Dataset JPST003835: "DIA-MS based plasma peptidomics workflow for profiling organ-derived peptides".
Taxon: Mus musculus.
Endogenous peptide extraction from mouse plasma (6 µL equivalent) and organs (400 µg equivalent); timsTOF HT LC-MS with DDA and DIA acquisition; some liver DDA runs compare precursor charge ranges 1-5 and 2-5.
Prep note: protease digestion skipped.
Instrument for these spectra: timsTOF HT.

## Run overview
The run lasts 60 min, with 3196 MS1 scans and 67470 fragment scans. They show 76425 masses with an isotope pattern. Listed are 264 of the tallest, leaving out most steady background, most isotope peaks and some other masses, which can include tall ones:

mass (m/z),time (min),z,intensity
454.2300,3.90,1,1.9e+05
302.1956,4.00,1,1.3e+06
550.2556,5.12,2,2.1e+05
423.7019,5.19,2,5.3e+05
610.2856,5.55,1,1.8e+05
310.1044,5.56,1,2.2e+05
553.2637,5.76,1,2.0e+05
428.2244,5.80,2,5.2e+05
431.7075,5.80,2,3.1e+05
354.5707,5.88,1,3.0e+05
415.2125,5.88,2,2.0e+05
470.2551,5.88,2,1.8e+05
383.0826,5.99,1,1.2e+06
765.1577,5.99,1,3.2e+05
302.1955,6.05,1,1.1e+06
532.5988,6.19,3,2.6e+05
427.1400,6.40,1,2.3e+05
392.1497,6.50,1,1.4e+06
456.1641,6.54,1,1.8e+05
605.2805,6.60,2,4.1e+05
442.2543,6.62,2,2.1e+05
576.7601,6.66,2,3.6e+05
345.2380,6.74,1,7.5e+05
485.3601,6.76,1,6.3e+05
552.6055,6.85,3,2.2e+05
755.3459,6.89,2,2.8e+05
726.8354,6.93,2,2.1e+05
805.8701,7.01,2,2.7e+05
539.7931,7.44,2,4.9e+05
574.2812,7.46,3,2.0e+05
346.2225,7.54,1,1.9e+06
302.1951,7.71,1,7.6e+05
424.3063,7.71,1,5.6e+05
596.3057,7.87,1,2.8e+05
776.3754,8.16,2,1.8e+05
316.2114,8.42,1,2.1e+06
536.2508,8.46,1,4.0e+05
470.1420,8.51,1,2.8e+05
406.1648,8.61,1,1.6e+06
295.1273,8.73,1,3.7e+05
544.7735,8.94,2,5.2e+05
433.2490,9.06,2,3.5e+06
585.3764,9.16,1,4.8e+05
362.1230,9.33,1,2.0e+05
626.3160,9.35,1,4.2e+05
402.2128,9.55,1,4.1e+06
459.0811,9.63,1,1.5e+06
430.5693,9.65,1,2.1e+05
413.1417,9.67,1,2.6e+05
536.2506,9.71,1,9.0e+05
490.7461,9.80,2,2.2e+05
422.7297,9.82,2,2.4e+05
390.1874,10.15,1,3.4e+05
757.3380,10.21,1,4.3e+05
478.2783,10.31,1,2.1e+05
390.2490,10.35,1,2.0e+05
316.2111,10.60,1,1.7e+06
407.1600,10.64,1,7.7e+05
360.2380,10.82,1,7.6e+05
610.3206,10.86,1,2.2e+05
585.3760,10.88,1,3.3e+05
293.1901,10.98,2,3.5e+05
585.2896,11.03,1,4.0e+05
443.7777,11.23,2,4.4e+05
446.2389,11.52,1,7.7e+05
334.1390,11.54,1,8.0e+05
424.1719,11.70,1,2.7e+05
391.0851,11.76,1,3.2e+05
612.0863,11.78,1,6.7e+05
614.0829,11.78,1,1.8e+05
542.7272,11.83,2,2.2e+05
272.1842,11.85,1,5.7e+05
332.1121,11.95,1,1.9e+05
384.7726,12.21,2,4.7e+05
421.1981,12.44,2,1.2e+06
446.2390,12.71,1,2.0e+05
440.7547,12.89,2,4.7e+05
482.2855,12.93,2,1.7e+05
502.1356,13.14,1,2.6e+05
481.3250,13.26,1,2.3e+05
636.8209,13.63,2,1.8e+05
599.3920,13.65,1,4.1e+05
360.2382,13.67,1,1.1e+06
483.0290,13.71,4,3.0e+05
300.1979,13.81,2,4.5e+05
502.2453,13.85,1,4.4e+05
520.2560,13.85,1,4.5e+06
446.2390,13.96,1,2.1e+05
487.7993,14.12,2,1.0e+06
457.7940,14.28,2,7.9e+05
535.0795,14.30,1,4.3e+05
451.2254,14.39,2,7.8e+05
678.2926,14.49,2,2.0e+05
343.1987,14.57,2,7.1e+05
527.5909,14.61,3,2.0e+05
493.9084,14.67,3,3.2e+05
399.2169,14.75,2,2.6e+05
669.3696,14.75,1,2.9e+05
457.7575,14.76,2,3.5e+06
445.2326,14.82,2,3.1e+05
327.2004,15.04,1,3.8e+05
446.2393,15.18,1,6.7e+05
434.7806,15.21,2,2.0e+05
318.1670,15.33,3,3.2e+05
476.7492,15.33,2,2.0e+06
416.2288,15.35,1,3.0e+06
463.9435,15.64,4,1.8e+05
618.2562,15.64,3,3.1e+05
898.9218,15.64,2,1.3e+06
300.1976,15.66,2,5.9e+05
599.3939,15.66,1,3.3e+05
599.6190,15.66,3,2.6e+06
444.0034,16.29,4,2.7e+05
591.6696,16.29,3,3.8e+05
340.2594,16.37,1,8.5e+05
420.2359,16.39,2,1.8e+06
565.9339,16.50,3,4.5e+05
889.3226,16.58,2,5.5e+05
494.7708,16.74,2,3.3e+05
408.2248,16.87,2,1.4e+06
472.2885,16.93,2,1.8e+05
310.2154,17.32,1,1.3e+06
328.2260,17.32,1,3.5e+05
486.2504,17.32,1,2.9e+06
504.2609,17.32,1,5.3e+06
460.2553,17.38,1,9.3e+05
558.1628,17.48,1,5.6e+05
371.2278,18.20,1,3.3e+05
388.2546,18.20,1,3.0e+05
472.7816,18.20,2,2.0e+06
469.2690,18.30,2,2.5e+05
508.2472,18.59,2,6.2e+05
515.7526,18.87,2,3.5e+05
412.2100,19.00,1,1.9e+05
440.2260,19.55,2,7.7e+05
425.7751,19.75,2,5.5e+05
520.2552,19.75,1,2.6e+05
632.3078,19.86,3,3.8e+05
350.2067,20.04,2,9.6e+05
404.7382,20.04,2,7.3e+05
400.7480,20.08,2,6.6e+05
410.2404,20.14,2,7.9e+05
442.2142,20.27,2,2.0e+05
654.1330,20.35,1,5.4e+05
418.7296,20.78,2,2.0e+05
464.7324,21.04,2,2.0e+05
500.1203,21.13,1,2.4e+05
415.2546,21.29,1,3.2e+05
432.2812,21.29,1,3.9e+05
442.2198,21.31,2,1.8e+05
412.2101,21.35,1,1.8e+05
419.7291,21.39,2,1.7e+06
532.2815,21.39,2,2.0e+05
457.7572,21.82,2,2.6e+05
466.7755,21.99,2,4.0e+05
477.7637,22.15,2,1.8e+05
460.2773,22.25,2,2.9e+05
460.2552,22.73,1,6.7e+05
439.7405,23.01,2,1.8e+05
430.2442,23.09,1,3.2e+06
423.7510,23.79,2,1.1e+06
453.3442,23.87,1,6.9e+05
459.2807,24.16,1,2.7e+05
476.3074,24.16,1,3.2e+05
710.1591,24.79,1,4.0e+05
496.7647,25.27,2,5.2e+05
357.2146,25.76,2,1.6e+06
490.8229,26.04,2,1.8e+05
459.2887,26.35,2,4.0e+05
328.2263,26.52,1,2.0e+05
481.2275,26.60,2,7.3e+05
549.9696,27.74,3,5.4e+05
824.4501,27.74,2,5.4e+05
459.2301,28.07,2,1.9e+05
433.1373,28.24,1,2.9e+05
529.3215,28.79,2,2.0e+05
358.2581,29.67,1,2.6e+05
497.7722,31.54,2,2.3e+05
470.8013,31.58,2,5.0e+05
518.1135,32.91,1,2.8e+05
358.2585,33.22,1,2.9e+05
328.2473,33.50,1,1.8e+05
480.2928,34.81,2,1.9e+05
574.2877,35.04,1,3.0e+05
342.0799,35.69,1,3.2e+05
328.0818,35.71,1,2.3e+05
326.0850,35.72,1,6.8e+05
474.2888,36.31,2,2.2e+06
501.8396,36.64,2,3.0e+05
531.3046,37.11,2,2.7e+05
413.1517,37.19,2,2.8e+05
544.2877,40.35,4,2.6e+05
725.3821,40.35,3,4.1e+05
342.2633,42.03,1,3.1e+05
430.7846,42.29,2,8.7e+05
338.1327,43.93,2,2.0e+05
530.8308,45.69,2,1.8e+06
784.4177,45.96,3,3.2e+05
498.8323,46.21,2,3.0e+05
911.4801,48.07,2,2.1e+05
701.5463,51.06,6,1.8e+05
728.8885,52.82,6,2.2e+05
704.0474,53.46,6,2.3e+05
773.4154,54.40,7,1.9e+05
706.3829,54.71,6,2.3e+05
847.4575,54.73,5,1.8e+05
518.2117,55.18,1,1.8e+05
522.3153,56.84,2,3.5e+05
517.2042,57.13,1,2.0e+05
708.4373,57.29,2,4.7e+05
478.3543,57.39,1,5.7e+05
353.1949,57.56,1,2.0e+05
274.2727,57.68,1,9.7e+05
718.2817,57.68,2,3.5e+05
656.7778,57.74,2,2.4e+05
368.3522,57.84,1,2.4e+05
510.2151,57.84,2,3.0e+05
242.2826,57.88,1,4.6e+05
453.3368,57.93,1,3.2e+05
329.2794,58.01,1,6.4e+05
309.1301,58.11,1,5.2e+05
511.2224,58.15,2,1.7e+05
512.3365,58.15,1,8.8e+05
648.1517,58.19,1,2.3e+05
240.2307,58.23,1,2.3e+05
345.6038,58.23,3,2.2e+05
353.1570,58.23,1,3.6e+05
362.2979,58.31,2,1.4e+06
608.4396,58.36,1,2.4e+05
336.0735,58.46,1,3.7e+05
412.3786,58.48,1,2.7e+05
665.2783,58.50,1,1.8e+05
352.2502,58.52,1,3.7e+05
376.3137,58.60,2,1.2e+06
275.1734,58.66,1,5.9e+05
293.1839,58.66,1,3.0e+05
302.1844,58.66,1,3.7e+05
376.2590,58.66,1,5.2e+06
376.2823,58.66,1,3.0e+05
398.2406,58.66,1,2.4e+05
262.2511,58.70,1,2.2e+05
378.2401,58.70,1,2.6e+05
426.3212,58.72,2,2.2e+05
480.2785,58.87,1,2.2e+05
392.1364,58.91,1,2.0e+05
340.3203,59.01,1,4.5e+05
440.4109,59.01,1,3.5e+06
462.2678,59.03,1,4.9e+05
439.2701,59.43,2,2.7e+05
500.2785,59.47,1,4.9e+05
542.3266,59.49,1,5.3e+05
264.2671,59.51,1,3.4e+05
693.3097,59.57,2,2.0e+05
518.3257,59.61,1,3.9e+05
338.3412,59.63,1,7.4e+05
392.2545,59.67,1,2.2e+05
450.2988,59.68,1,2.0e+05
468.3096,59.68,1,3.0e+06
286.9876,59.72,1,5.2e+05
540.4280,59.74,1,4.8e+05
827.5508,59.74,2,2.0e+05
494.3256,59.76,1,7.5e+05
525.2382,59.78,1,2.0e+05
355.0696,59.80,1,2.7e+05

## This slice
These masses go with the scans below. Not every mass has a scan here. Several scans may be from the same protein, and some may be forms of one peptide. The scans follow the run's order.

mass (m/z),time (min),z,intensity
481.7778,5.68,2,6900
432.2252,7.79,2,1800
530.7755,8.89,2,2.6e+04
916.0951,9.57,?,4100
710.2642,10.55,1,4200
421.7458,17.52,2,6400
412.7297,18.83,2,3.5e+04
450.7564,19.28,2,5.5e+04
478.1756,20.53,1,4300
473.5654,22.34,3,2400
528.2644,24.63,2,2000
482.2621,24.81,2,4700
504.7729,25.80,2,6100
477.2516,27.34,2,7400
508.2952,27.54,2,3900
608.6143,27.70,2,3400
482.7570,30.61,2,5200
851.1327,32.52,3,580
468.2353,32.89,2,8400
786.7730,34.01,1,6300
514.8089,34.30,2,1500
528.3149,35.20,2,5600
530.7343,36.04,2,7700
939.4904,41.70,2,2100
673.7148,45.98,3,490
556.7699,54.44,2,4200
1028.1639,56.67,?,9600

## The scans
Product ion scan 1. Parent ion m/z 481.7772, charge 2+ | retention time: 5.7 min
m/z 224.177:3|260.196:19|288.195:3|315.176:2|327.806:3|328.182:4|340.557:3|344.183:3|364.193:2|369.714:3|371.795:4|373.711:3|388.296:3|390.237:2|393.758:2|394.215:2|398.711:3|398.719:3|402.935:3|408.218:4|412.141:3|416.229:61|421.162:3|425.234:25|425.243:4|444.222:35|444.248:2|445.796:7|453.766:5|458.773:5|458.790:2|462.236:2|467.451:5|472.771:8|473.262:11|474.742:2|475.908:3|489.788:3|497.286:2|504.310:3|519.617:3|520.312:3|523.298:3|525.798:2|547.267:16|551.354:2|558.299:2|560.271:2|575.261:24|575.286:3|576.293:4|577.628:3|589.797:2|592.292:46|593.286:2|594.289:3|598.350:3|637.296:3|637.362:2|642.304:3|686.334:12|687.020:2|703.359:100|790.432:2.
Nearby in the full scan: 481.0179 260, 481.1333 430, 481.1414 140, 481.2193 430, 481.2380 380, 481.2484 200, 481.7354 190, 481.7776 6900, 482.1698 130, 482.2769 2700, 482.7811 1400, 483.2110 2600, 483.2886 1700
Possible identities:
#1 RGTEMKKL, firm
What each peak is: {"b6": 703.36, "b7^2+": 416.23, "b4": 444.22, "b5": 575.26, "y2": 260.20, "a5": 547.27, "b6-NH3": 686.33, "prec-NH3^2+": 473.26, "prec-H2O^2+": 472.77, "y3": 388.30, "b3": 315.18}

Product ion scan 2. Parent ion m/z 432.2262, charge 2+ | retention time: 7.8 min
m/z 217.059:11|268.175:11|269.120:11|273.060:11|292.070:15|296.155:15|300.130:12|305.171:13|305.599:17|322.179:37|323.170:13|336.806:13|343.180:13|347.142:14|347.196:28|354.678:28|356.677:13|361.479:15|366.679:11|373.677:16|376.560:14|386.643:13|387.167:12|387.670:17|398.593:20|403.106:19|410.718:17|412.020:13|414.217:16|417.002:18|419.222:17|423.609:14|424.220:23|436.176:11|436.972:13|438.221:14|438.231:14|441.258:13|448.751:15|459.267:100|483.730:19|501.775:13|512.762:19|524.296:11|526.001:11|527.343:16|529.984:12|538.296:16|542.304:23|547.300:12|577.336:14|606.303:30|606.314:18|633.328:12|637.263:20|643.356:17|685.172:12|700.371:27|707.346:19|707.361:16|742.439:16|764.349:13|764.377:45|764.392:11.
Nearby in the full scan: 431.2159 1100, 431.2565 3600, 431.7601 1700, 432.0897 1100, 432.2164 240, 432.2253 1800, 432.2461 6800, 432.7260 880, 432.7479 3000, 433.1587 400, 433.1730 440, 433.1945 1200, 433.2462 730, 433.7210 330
Possible identities:
#1 VGTM[Oxidation]GNRL, firm
What each peak is: {"y4": 459.27, "y7": 764.38, "y5": 606.30, "y7-CH4SO": 700.37, "y5-CH4SO": 542.30, "y6": 707.35, "y6-CH4SO": 643.36, "y7-H2O^2+": 373.68, "y4-H2O": 441.26, "b4-H2O": 387.17, "b7^2+": 366.68}

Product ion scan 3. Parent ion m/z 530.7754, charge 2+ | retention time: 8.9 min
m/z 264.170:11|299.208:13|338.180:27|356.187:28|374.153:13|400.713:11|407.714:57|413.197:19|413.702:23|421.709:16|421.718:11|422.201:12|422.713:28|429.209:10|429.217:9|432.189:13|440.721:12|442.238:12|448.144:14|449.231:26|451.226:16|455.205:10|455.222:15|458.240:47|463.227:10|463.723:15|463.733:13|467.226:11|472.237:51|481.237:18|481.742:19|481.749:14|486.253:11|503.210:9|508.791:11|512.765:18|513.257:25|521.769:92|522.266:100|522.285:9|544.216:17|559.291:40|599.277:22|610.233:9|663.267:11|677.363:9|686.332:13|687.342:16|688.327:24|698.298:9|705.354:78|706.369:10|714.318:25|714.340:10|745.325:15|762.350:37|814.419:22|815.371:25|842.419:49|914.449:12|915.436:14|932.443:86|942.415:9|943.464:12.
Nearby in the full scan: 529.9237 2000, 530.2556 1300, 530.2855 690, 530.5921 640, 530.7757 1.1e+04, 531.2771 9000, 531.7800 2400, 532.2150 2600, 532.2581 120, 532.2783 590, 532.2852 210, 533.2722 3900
Possible identities:
#1 KGLYNEHTV, firm
What each peak is: {"prec-NH3^2+": 522.27, "prec-H2O^2+": 521.77, "y8": 932.44, "b6": 705.35, "b8^2+": 472.24, "b7": 842.42, "b5-NH3": 559.29, "y6": 762.35, "y3": 356.19, "y3-H2O": 338.18, "b6-NH3": 688.33, "y5": 599.28, "a7": 814.42, "b7-NH3^2+": 413.20, "int. YNEH": 544.22, "b6-H2O": 687.34, "b7^2+": 421.71, "b8-NH3^2+": 463.72, "y6-NH3": 745.33, "y8-NH3": 915.44, "b3": 299.21, "b8": 943.46, "y8-H2O": 914.45, "y4-H2O": 467.23, "y7-H2O^2+": 429.21, "b8-H2O^2+": 463.23, "a6": 677.36}

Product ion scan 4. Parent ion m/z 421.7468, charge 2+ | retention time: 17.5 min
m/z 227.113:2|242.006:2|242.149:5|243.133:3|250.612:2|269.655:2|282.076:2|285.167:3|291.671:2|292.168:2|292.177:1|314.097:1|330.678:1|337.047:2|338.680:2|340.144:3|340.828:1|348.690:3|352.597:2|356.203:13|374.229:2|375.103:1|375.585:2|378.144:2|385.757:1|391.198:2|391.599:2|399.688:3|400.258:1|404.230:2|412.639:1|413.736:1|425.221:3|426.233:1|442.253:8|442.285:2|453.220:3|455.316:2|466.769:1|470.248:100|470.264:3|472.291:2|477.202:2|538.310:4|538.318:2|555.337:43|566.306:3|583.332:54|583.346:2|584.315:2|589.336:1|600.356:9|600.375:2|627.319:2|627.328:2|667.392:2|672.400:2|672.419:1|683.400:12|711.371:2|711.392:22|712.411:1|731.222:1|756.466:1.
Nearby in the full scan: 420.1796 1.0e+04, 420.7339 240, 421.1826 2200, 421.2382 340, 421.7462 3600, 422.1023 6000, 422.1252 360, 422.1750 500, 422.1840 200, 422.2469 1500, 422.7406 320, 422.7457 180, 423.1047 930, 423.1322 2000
Possible identities:
#1 RGAANLQL, good
What each peak is: {"b5": 470.25, "b6": 583.33, "a6": 555.34, "b7": 711.39, "b4": 356.20, "a7": 683.40, "a5": 442.25, "y2-H2O": 242.15, "b5-NH3": 453.22, "b3": 285.17, "y2-NH3": 243.13, "y4-NH3": 470.26, "b6-NH3": 566.31, "b5-NH3^2+": 227.11, "b6^2+": 292.17}

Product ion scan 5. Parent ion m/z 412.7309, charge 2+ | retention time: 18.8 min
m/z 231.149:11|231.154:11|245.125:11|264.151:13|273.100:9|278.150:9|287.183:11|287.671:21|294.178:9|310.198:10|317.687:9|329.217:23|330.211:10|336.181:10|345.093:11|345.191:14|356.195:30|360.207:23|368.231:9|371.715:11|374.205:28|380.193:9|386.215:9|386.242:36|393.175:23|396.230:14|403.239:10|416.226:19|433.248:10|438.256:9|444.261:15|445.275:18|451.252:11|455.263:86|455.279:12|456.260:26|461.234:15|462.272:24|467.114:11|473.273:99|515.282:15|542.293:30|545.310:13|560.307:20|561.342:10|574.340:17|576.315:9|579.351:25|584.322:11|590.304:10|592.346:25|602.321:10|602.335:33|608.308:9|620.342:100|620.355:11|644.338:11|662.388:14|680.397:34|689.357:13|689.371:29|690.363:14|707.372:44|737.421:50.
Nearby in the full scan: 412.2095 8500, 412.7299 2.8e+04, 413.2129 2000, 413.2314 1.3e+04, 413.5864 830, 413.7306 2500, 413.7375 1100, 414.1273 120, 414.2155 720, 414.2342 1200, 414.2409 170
Possible identities:
#1 SGTKVFSV, firm
What each peak is: {"b6": 620.34, "b5": 473.27, "b5-H2O": 455.26, "y7": 737.42, "b7": 707.37, "int. GTKV": 386.24, "y6": 680.40, "b6-H2O": 602.34, "b4-H2O": 356.20, "b4": 374.21, "y5": 579.35, "a6": 592.35, "int. KVFS": 462.27, "int. TKV": 329.22, "y7-H2O^2+": 360.21, "a5": 445.28, "y6-H2O": 662.39, "b7-H2O": 689.36, "y4": 451.25, "y5-H2O": 561.34, "y4-H2O": 433.25}

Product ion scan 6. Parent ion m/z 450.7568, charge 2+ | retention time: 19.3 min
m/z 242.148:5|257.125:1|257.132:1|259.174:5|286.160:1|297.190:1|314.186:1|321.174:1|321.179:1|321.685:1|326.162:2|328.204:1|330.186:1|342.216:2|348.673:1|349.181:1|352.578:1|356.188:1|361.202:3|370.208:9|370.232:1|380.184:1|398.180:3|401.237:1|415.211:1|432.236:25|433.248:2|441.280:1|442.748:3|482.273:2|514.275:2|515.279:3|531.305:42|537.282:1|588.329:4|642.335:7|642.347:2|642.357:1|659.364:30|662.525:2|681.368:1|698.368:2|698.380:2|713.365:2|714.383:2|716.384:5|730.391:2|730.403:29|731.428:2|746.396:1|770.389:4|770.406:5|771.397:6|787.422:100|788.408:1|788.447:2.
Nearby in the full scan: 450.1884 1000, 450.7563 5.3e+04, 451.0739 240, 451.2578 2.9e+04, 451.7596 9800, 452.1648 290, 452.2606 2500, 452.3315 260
Possible identities:
#1 IGAQVWRA, firm
What each peak is: {"y7": 787.42, "y4": 531.31, "y5": 659.36, "y6": 730.40, "y3": 432.24, "b4": 370.21, "y5-NH3": 642.34, "b3": 242.15, "y7-NH3": 770.39, "y4-NH3": 514.28, "a4": 342.22, "y5^2+": 330.19, "int. GAQ": 257.13, "y3-NH3": 415.21}

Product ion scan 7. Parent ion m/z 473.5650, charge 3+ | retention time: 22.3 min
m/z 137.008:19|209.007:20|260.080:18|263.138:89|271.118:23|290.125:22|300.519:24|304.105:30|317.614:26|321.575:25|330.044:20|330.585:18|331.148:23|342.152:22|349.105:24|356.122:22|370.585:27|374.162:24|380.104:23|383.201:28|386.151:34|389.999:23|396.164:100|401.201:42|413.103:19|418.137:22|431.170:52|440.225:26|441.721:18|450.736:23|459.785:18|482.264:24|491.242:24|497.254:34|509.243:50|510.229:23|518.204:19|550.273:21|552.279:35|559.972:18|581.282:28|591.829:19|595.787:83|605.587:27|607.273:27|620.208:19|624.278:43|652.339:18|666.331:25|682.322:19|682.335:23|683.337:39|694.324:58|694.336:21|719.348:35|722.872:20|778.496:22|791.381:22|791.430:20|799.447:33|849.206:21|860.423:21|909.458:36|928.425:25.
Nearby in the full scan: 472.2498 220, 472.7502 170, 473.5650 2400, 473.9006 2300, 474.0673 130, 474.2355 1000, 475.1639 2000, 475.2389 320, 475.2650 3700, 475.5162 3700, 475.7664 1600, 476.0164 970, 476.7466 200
Possible identities:
#1 DLSGHNLANPHPF, firm
What each peak is: {"int. SGHN": 396.16, "y2": 263.14, "y11^2+": 595.79, "b6": 624.28, "y8": 909.46, "b7-H2O": 719.35, "y10^2+": 552.28, "y4": 497.25, "b5": 510.23, "y6": 682.34, "b8-NH3": 791.38, "y12^2+": 652.34}

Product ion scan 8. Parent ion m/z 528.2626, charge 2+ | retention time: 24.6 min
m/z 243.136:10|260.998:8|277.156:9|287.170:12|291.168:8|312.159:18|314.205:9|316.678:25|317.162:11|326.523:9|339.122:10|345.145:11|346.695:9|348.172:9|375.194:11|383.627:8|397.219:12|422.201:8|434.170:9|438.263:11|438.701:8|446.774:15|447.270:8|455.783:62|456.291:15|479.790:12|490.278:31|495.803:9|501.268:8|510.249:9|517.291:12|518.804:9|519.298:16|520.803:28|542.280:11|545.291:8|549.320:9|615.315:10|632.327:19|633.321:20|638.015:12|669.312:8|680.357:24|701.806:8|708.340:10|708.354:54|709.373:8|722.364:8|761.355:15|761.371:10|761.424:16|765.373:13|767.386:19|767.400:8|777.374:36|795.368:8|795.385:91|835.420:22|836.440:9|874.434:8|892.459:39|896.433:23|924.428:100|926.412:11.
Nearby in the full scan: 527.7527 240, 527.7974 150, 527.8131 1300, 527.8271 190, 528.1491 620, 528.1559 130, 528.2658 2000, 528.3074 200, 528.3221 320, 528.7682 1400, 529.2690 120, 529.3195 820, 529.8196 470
Possible identities:
#1 YGLRSMSEL, firm
What each peak is: {"b8": 924.43, "b7": 795.39, "b6": 708.35, "y8": 892.46, "b7-H2O": 777.37, "b4": 490.28, "a6": 680.36, "a8": 896.43, "a7": 767.39, "y2-H2O": 243.14, "y3": 348.17}

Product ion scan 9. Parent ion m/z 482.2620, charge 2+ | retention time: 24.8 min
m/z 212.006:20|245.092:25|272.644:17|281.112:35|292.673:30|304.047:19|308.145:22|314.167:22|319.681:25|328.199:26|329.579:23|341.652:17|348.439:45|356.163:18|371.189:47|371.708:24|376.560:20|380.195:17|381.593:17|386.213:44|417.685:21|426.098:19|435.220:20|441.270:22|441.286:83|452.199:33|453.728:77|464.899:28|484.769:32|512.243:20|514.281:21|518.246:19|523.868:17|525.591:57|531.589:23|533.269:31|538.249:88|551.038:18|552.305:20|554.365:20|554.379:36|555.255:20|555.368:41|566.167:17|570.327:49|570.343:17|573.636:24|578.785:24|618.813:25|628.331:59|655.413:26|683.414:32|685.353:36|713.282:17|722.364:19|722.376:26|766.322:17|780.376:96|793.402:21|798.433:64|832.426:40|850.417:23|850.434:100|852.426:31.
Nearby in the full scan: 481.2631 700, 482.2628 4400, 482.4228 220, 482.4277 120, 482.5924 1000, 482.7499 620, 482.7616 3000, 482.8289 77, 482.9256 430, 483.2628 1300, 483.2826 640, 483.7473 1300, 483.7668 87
Possible identities:
#1 IGAKALEDF, firm
What each peak is: {"y8": 850.43, "b5": 441.29, "b8": 798.43, "y8-H2O": 832.43, "y2": 281.11, "b7": 683.41, "int. GAKA": 328.20, "a7": 655.41, "y6": 722.38, "y7": 793.40, "b6": 554.37}

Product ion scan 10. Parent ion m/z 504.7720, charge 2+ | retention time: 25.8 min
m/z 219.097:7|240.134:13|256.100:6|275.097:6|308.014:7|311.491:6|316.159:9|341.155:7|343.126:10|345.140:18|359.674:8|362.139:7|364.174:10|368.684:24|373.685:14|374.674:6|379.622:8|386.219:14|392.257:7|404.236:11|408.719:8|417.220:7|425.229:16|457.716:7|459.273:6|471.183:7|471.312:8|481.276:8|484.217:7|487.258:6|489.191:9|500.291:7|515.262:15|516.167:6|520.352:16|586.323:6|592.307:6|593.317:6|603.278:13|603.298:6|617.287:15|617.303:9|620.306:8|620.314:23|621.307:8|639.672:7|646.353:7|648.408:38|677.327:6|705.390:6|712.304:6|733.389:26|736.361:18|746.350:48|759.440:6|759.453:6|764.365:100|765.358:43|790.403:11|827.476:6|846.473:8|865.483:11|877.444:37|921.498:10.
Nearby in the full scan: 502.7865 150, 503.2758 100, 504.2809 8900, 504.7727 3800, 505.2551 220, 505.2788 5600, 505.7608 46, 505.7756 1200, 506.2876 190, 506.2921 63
Possible identities:
#1 SGSEQKFLL, firm
What each peak is: {"b7": 764.37, "b7-H2O": 746.35, "y5": 648.41, "b8": 877.44, "int. SEQ": 345.14, "a7": 736.36, "y4": 520.35, "b6": 617.29, "b4-H2O": 343.13, "y8": 921.50, "b5": 489.19, "y7-H2O": 846.47, "b5-H2O": 471.18, "y3": 392.26, "y6-H2O": 759.44}

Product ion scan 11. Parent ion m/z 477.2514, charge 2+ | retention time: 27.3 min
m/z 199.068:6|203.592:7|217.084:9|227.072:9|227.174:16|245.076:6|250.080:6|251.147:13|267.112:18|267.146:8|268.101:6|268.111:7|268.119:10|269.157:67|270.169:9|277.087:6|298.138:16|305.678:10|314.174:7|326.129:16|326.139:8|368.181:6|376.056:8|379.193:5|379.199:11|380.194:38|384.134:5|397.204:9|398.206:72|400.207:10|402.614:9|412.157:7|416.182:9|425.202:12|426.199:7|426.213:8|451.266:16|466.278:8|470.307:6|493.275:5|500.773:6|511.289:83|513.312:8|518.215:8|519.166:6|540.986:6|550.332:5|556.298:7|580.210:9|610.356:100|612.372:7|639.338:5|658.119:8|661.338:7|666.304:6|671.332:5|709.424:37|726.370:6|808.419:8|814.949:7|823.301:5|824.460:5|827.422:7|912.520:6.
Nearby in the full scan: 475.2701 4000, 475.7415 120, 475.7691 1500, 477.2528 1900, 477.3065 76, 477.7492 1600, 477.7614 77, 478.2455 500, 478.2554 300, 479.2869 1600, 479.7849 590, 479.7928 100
Possible identities:
#1 EDVVLEHL, firm
What each peak is: {"y5": 610.36, "y4": 511.29, "y3": 398.21, "y2": 269.16, "y3-H2O": 380.19, "y6": 709.42, "b4-H2O": 425.20, "y5^2+": 305.68, "a2": 217.08, "b3-H2O": 326.14, "b5": 556.30, "int. DVV": 314.17, "b2": 245.08, "y7": 824.46, "y4-H2O": 493.28}

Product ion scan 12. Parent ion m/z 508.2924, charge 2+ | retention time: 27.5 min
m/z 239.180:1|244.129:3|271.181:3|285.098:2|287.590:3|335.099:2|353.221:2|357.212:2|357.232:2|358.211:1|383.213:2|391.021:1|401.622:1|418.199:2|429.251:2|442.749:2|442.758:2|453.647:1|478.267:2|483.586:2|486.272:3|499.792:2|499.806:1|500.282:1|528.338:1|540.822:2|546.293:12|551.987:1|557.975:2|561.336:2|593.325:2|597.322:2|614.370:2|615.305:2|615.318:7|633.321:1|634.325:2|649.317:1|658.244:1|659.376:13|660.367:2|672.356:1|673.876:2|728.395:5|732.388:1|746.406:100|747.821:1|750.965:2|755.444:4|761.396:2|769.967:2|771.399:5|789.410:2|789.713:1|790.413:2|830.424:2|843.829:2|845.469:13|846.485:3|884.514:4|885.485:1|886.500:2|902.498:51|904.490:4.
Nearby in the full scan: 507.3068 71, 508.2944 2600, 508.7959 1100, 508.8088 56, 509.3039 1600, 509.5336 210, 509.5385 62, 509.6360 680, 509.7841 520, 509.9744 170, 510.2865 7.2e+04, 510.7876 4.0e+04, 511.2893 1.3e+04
Possible identities:
#1 LGVSIREEL, firm
What each peak is: {"y6": 746.41, "y8": 902.50, "y7": 845.47, "y5": 659.38, "y4": 546.29, "y6-H2O": 728.40, "b7": 755.44, "int. SIRE": 486.27, "int. GVS": 244.13, "b8^2+": 442.75, "b4": 357.21, "y8-NH3": 885.49}

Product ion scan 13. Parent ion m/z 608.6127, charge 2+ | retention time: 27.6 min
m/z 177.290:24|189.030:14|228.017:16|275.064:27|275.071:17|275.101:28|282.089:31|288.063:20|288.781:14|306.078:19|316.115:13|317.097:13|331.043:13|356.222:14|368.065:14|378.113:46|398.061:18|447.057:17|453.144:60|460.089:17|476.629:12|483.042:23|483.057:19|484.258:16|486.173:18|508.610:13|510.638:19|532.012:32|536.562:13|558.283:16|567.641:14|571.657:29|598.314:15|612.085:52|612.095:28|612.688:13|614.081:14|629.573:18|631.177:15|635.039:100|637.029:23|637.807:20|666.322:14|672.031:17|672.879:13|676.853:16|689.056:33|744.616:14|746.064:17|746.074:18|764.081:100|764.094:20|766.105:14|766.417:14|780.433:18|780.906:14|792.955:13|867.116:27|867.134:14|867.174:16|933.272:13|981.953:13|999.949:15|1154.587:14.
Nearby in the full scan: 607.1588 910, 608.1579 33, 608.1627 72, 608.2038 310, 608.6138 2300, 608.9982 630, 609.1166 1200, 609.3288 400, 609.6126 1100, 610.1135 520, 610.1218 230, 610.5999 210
Possible identities: no reliable match

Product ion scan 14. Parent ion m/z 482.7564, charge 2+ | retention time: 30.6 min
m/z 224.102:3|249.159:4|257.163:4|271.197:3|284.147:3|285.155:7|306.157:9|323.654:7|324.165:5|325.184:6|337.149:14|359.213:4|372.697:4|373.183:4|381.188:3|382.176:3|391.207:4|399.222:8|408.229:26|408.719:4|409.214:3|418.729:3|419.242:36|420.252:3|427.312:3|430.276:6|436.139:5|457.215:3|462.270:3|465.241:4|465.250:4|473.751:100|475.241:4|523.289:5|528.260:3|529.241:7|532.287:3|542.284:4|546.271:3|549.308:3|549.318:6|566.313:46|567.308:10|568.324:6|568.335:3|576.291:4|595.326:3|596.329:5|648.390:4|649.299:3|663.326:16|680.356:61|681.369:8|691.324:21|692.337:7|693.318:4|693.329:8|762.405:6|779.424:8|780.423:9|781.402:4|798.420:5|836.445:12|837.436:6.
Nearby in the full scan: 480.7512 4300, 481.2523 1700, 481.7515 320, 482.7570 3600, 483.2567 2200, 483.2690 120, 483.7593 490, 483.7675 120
Possible identities:
#1 QGVNFLRM, firm
What each peak is: {"prec-H2O^2+": 473.75, "y5": 680.36, "y4": 566.31, "y3": 419.24, "b7^2+": 408.23, "y5-NH3": 663.33, "y7": 836.45, "y2": 306.16, "y6": 779.42, "b7-H2O^2+": 399.22, "b3": 285.16, "b5-NH3": 529.24, "y6-NH3": 762.41, "b7-NH3": 798.42, "a3": 257.16, "b4-H2O": 381.19, "b5": 546.27, "y7^2+": 418.73, "b5-H2O": 528.26, "b4-NH3": 382.18}

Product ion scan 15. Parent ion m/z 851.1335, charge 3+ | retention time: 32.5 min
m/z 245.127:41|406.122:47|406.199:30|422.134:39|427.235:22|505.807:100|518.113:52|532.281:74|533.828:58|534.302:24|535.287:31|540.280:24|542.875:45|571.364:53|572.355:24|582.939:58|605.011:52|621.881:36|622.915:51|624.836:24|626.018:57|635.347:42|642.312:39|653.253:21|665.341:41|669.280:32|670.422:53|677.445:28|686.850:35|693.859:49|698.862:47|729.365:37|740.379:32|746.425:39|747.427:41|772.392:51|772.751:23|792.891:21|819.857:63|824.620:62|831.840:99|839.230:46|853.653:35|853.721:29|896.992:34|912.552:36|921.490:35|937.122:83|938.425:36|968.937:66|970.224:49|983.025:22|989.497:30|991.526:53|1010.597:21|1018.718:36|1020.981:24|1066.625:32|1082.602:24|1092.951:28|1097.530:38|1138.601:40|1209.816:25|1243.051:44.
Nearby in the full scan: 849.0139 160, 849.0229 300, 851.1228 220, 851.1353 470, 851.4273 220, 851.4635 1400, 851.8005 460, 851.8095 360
Possible identities:
#1 IYEKPQTEAPQVTGPIEVPVVRT, good
What each peak is: {"y5": 571.36, "y6": 670.42, "b21^2+": 1138.60, "y14^2+": 746.43, "y8": 912.55, "y17^2+": 896.99, "y10": 1066.63, "b3": 406.20, "b8": 989.50, "b4": 534.30}

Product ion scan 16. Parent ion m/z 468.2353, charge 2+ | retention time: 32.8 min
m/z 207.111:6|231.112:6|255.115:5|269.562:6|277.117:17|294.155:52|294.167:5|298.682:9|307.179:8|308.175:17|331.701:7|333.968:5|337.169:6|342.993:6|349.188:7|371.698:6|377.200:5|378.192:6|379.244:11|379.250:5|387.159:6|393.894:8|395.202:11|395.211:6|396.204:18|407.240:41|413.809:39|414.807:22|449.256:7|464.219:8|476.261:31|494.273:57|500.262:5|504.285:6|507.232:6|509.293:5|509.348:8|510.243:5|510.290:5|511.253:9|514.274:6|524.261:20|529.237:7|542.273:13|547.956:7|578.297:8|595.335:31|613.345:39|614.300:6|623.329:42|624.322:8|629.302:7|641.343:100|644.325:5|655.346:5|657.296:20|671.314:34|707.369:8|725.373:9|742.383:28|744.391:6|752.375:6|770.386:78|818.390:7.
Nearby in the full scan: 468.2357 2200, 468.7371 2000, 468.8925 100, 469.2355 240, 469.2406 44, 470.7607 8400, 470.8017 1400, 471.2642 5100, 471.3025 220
Possible identities:
#1 VGHISFEF, good
What each peak is: {"b6": 641.34, "b7": 770.39, "b5": 494.27, "b3": 294.16, "b6-H2O": 623.33, "b4": 407.24, "a6": 613.35, "b5-H2O": 476.26, "y2-H2O": 277.12, "int. GHI": 308.18, "a4": 379.24, "int. GHIS": 395.20, "y7-H2O": 818.39, "y4": 529.24, "b7-H2O": 752.38}

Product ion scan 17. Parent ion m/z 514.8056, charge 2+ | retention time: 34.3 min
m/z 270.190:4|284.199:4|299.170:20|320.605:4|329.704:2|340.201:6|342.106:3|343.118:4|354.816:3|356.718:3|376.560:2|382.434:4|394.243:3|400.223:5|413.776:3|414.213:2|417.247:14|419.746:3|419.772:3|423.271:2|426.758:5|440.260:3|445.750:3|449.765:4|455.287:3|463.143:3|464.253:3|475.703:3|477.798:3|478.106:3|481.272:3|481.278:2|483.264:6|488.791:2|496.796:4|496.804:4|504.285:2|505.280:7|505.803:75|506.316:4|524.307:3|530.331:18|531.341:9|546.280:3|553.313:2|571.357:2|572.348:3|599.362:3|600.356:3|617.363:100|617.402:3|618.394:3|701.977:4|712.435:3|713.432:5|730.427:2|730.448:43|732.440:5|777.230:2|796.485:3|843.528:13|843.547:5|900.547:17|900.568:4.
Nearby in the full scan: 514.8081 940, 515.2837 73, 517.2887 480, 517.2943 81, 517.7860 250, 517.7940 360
Possible identities:
#1 QGLLSIREL, firm
What each peak is: {"y5": 617.36, "prec-H2O^2+": 505.80, "y6": 730.45, "b3": 299.17, "y4": 530.33, "y8": 900.55, "y3": 417.25, "y7": 843.53, "y3-NH3": 400.22, "int. GLL": 284.20, "b8-H2O^2+": 440.26, "y6-H2O": 712.44, "y6-H2O^2+": 356.72, "b4-H2O": 394.24, "b5-H2O": 481.28}

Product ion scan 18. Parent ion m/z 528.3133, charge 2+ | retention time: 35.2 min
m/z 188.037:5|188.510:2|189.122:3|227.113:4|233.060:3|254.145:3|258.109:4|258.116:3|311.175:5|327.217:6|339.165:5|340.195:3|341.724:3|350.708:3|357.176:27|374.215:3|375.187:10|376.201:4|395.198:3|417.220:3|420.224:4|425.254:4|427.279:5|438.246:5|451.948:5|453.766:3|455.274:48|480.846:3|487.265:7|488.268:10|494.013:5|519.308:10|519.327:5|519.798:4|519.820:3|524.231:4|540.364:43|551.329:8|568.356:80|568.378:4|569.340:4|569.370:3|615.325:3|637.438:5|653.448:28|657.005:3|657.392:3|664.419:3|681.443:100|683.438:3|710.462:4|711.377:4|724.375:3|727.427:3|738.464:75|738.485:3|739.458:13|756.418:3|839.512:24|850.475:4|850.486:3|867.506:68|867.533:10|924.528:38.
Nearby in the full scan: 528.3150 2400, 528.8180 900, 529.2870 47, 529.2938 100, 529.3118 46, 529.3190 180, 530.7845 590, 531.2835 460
Possible identities:
#1 RGLQLLGEGL, firm
What each peak is: {"b6": 681.44, "b5": 568.36, "b7": 738.46, "b8": 867.51, "b4": 455.27, "a5": 540.36, "b9": 924.53, "a6": 653.45, "y4-H2O": 357.18, "a8": 839.51, "y4": 375.19, "y5": 488.27, "prec-H2O^2+": 519.31, "b5-NH3": 551.33, "b3": 327.22, "b4-NH3": 438.25, "a4": 427.28, "b8-NH3": 850.48, "b8-H2O^2+": 425.25, "prec-NH3^2+": 519.80, "b6-NH3": 664.42, "b9-H2O^2+": 453.77, "y2": 189.12}

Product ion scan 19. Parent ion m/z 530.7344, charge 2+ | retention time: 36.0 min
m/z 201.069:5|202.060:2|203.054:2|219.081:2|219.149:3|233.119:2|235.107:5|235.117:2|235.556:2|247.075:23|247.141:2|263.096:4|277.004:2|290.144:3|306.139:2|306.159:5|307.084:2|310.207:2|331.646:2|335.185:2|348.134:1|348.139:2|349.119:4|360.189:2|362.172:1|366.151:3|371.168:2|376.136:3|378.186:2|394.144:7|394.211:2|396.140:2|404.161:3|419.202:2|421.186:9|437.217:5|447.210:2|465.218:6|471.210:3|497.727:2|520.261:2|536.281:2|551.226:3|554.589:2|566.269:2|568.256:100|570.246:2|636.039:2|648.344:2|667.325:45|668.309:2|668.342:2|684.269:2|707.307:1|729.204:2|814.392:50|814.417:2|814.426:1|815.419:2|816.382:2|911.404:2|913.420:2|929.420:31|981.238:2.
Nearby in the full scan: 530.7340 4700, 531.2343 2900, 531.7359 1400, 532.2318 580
Possible identities:
#1 MDFVFDRM, firm
What each peak is: {"y4": 568.26, "y6": 814.39, "y5": 667.33, "y7": 929.42, "b2": 247.08, "y3": 421.19, "b3": 394.14, "y7^2+": 465.22, "y2": 306.16, "y4-NH3": 551.23, "a3": 366.15, "y3-NH3": 404.16, "b3-H2O": 376.14, "int. FDR": 419.20, "a2": 219.08, "int. FVF": 394.21, "b7": 911.40, "int. DFV": 362.17}

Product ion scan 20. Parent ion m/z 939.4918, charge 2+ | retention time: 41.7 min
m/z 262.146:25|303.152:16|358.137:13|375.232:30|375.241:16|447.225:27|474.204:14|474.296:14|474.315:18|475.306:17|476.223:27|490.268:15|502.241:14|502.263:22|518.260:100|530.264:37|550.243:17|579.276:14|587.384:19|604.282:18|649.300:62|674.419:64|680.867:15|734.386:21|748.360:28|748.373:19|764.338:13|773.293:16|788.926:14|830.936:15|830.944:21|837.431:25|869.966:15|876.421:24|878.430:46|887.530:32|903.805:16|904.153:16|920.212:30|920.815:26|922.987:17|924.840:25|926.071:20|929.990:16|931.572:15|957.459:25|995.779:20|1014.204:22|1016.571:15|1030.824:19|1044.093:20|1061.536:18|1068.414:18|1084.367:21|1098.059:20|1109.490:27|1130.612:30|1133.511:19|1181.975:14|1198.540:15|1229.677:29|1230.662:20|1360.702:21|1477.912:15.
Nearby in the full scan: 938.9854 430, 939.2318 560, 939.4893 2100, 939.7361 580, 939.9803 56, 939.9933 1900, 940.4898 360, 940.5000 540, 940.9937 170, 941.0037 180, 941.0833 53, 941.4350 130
Possible identities:
#1 AFVEAMVNENVSLVISR, firm
What each peak is: {"b5": 518.26, "y6": 674.42, "b6": 649.30, "y8": 887.53, "y3": 375.23, "y10": 1130.61, "y11": 1229.68, "b4": 447.23, "y12": 1360.70, "y5": 587.38, "b7": 748.37, "a5": 490.27, "y12^2+": 680.87, "y9": 1016.57, "y4": 474.30, "int. MVNE": 474.20, "int. NEN": 358.14}

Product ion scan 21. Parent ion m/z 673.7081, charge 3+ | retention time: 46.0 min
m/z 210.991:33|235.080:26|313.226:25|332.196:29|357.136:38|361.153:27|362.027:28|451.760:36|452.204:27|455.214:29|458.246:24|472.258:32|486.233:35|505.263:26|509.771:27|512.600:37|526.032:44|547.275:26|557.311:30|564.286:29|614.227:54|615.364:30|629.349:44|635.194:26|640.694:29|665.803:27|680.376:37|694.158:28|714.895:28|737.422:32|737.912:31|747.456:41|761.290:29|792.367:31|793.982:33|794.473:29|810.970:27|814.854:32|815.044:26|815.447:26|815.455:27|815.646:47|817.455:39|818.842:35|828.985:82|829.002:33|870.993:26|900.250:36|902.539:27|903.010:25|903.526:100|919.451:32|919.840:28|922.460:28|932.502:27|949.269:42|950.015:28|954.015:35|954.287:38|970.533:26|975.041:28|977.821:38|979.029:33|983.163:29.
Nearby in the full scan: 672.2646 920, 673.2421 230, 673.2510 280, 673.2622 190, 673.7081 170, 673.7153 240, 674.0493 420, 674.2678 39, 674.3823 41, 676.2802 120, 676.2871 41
Possible identities:
#1 TNFAILMQVVPLKLTHGH, tentative
What each peak is: {"y15^2+": 828.99, "y12^2+": 680.38, "y8^2+": 451.76, "y5": 564.29}

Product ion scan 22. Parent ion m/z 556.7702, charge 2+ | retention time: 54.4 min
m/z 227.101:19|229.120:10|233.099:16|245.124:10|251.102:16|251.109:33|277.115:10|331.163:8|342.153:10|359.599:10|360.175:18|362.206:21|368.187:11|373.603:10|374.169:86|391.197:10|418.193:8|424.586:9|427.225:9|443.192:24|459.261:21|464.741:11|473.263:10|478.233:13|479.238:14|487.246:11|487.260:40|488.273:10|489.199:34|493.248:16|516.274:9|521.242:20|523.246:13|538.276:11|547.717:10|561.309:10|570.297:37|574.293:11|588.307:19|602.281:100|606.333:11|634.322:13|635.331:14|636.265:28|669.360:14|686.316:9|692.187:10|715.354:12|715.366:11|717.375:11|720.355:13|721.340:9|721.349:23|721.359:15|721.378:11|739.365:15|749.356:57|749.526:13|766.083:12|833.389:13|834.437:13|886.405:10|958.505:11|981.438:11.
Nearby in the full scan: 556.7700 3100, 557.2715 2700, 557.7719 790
Possible identities:
#1 IDFPEFLTM, tentative
What each peak is: {"b5": 602.28, "int. FPE": 374.17, "b6": 749.36, "int. DFPE": 489.20, "y2": 251.11, "int. FLT": 362.21, "int. FPEF": 521.24, "int. PEFLT": 588.31, "y4-H2O": 493.25, "y2-H2O": 233.10, "a6": 721.36, "y8-H2O": 981.44, "b2": 229.12}

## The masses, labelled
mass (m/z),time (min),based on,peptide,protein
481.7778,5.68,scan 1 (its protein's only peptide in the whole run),RGTEMKKL,Cipc (rests on one peptide)
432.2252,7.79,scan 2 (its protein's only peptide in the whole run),VGTM[Oxidation]GNRL,Aldob (rests on one peptide)
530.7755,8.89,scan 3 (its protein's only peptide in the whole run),KGLYNEHTV,Alkbh5 (rests on one peptide)
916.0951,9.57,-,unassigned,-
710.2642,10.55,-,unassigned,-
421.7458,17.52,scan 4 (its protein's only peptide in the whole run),RGAANLQL,Dcaf11 (rests on one peptide)
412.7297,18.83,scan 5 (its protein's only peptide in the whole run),SGTKVFSV,Myo18a (rests on one peptide)
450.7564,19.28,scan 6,IGAQVWRA,C8b
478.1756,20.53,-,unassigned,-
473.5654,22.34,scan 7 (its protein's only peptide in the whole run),DLSGHNLANPHPF,Clstn1 (rests on one peptide)
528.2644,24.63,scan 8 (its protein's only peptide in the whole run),YGLRSMSEL,Mocos (rests on one peptide)
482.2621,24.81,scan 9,IGAKALEDF,Exoc7
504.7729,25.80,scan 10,SGSEQKFLL,Cmtr1
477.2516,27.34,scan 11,EDVVLEHL,Exoc7
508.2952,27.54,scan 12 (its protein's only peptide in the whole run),LGVSIREEL,Nherf1 (rests on one peptide)
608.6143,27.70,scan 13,unassigned,-
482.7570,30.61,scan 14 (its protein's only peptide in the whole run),QGVNFLRM,Chmp1b1 (rests on one peptide)
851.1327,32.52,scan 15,IYEKPQTEAPQVTGPIEVPVVRT,Crip2
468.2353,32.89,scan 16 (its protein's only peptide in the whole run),VGHISFEF,Nudt1 (rests on one peptide)
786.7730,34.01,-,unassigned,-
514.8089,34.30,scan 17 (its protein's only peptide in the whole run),QGLLSIREL,Nbeal1 (rests on one peptide)
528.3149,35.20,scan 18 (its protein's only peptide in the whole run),RGLQLLGEGL,Nlrp12 (rests on one peptide)
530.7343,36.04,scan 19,MDFVFDRM,Cmtr1
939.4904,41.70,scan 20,AFVEAMVNENVSLVISR,Cops4
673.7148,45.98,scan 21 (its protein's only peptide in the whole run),TNFAILMQVVPLKLTHGH (uncertain),"Adgrd1, if the peptide is right (rests on one peptide)"
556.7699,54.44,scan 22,IDFPEFLTM (uncertain),"Calm1, if the peptide is right"
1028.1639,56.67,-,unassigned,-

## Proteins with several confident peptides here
- Scans 9 and 11: 2 peptides of Exocyst complex component 7 (Exoc7, O35250). These scans cover residues 184-191 and 420-428 of its 697 residues.
- Scans 10 and 19: 2 peptides of Cap-specific mRNA (nucleoside-2'-O-)-methyltransferase 1 (Cmtr1, Q9DBC3). These scans cover residues 242-249 and 595-603 of its 837 residues.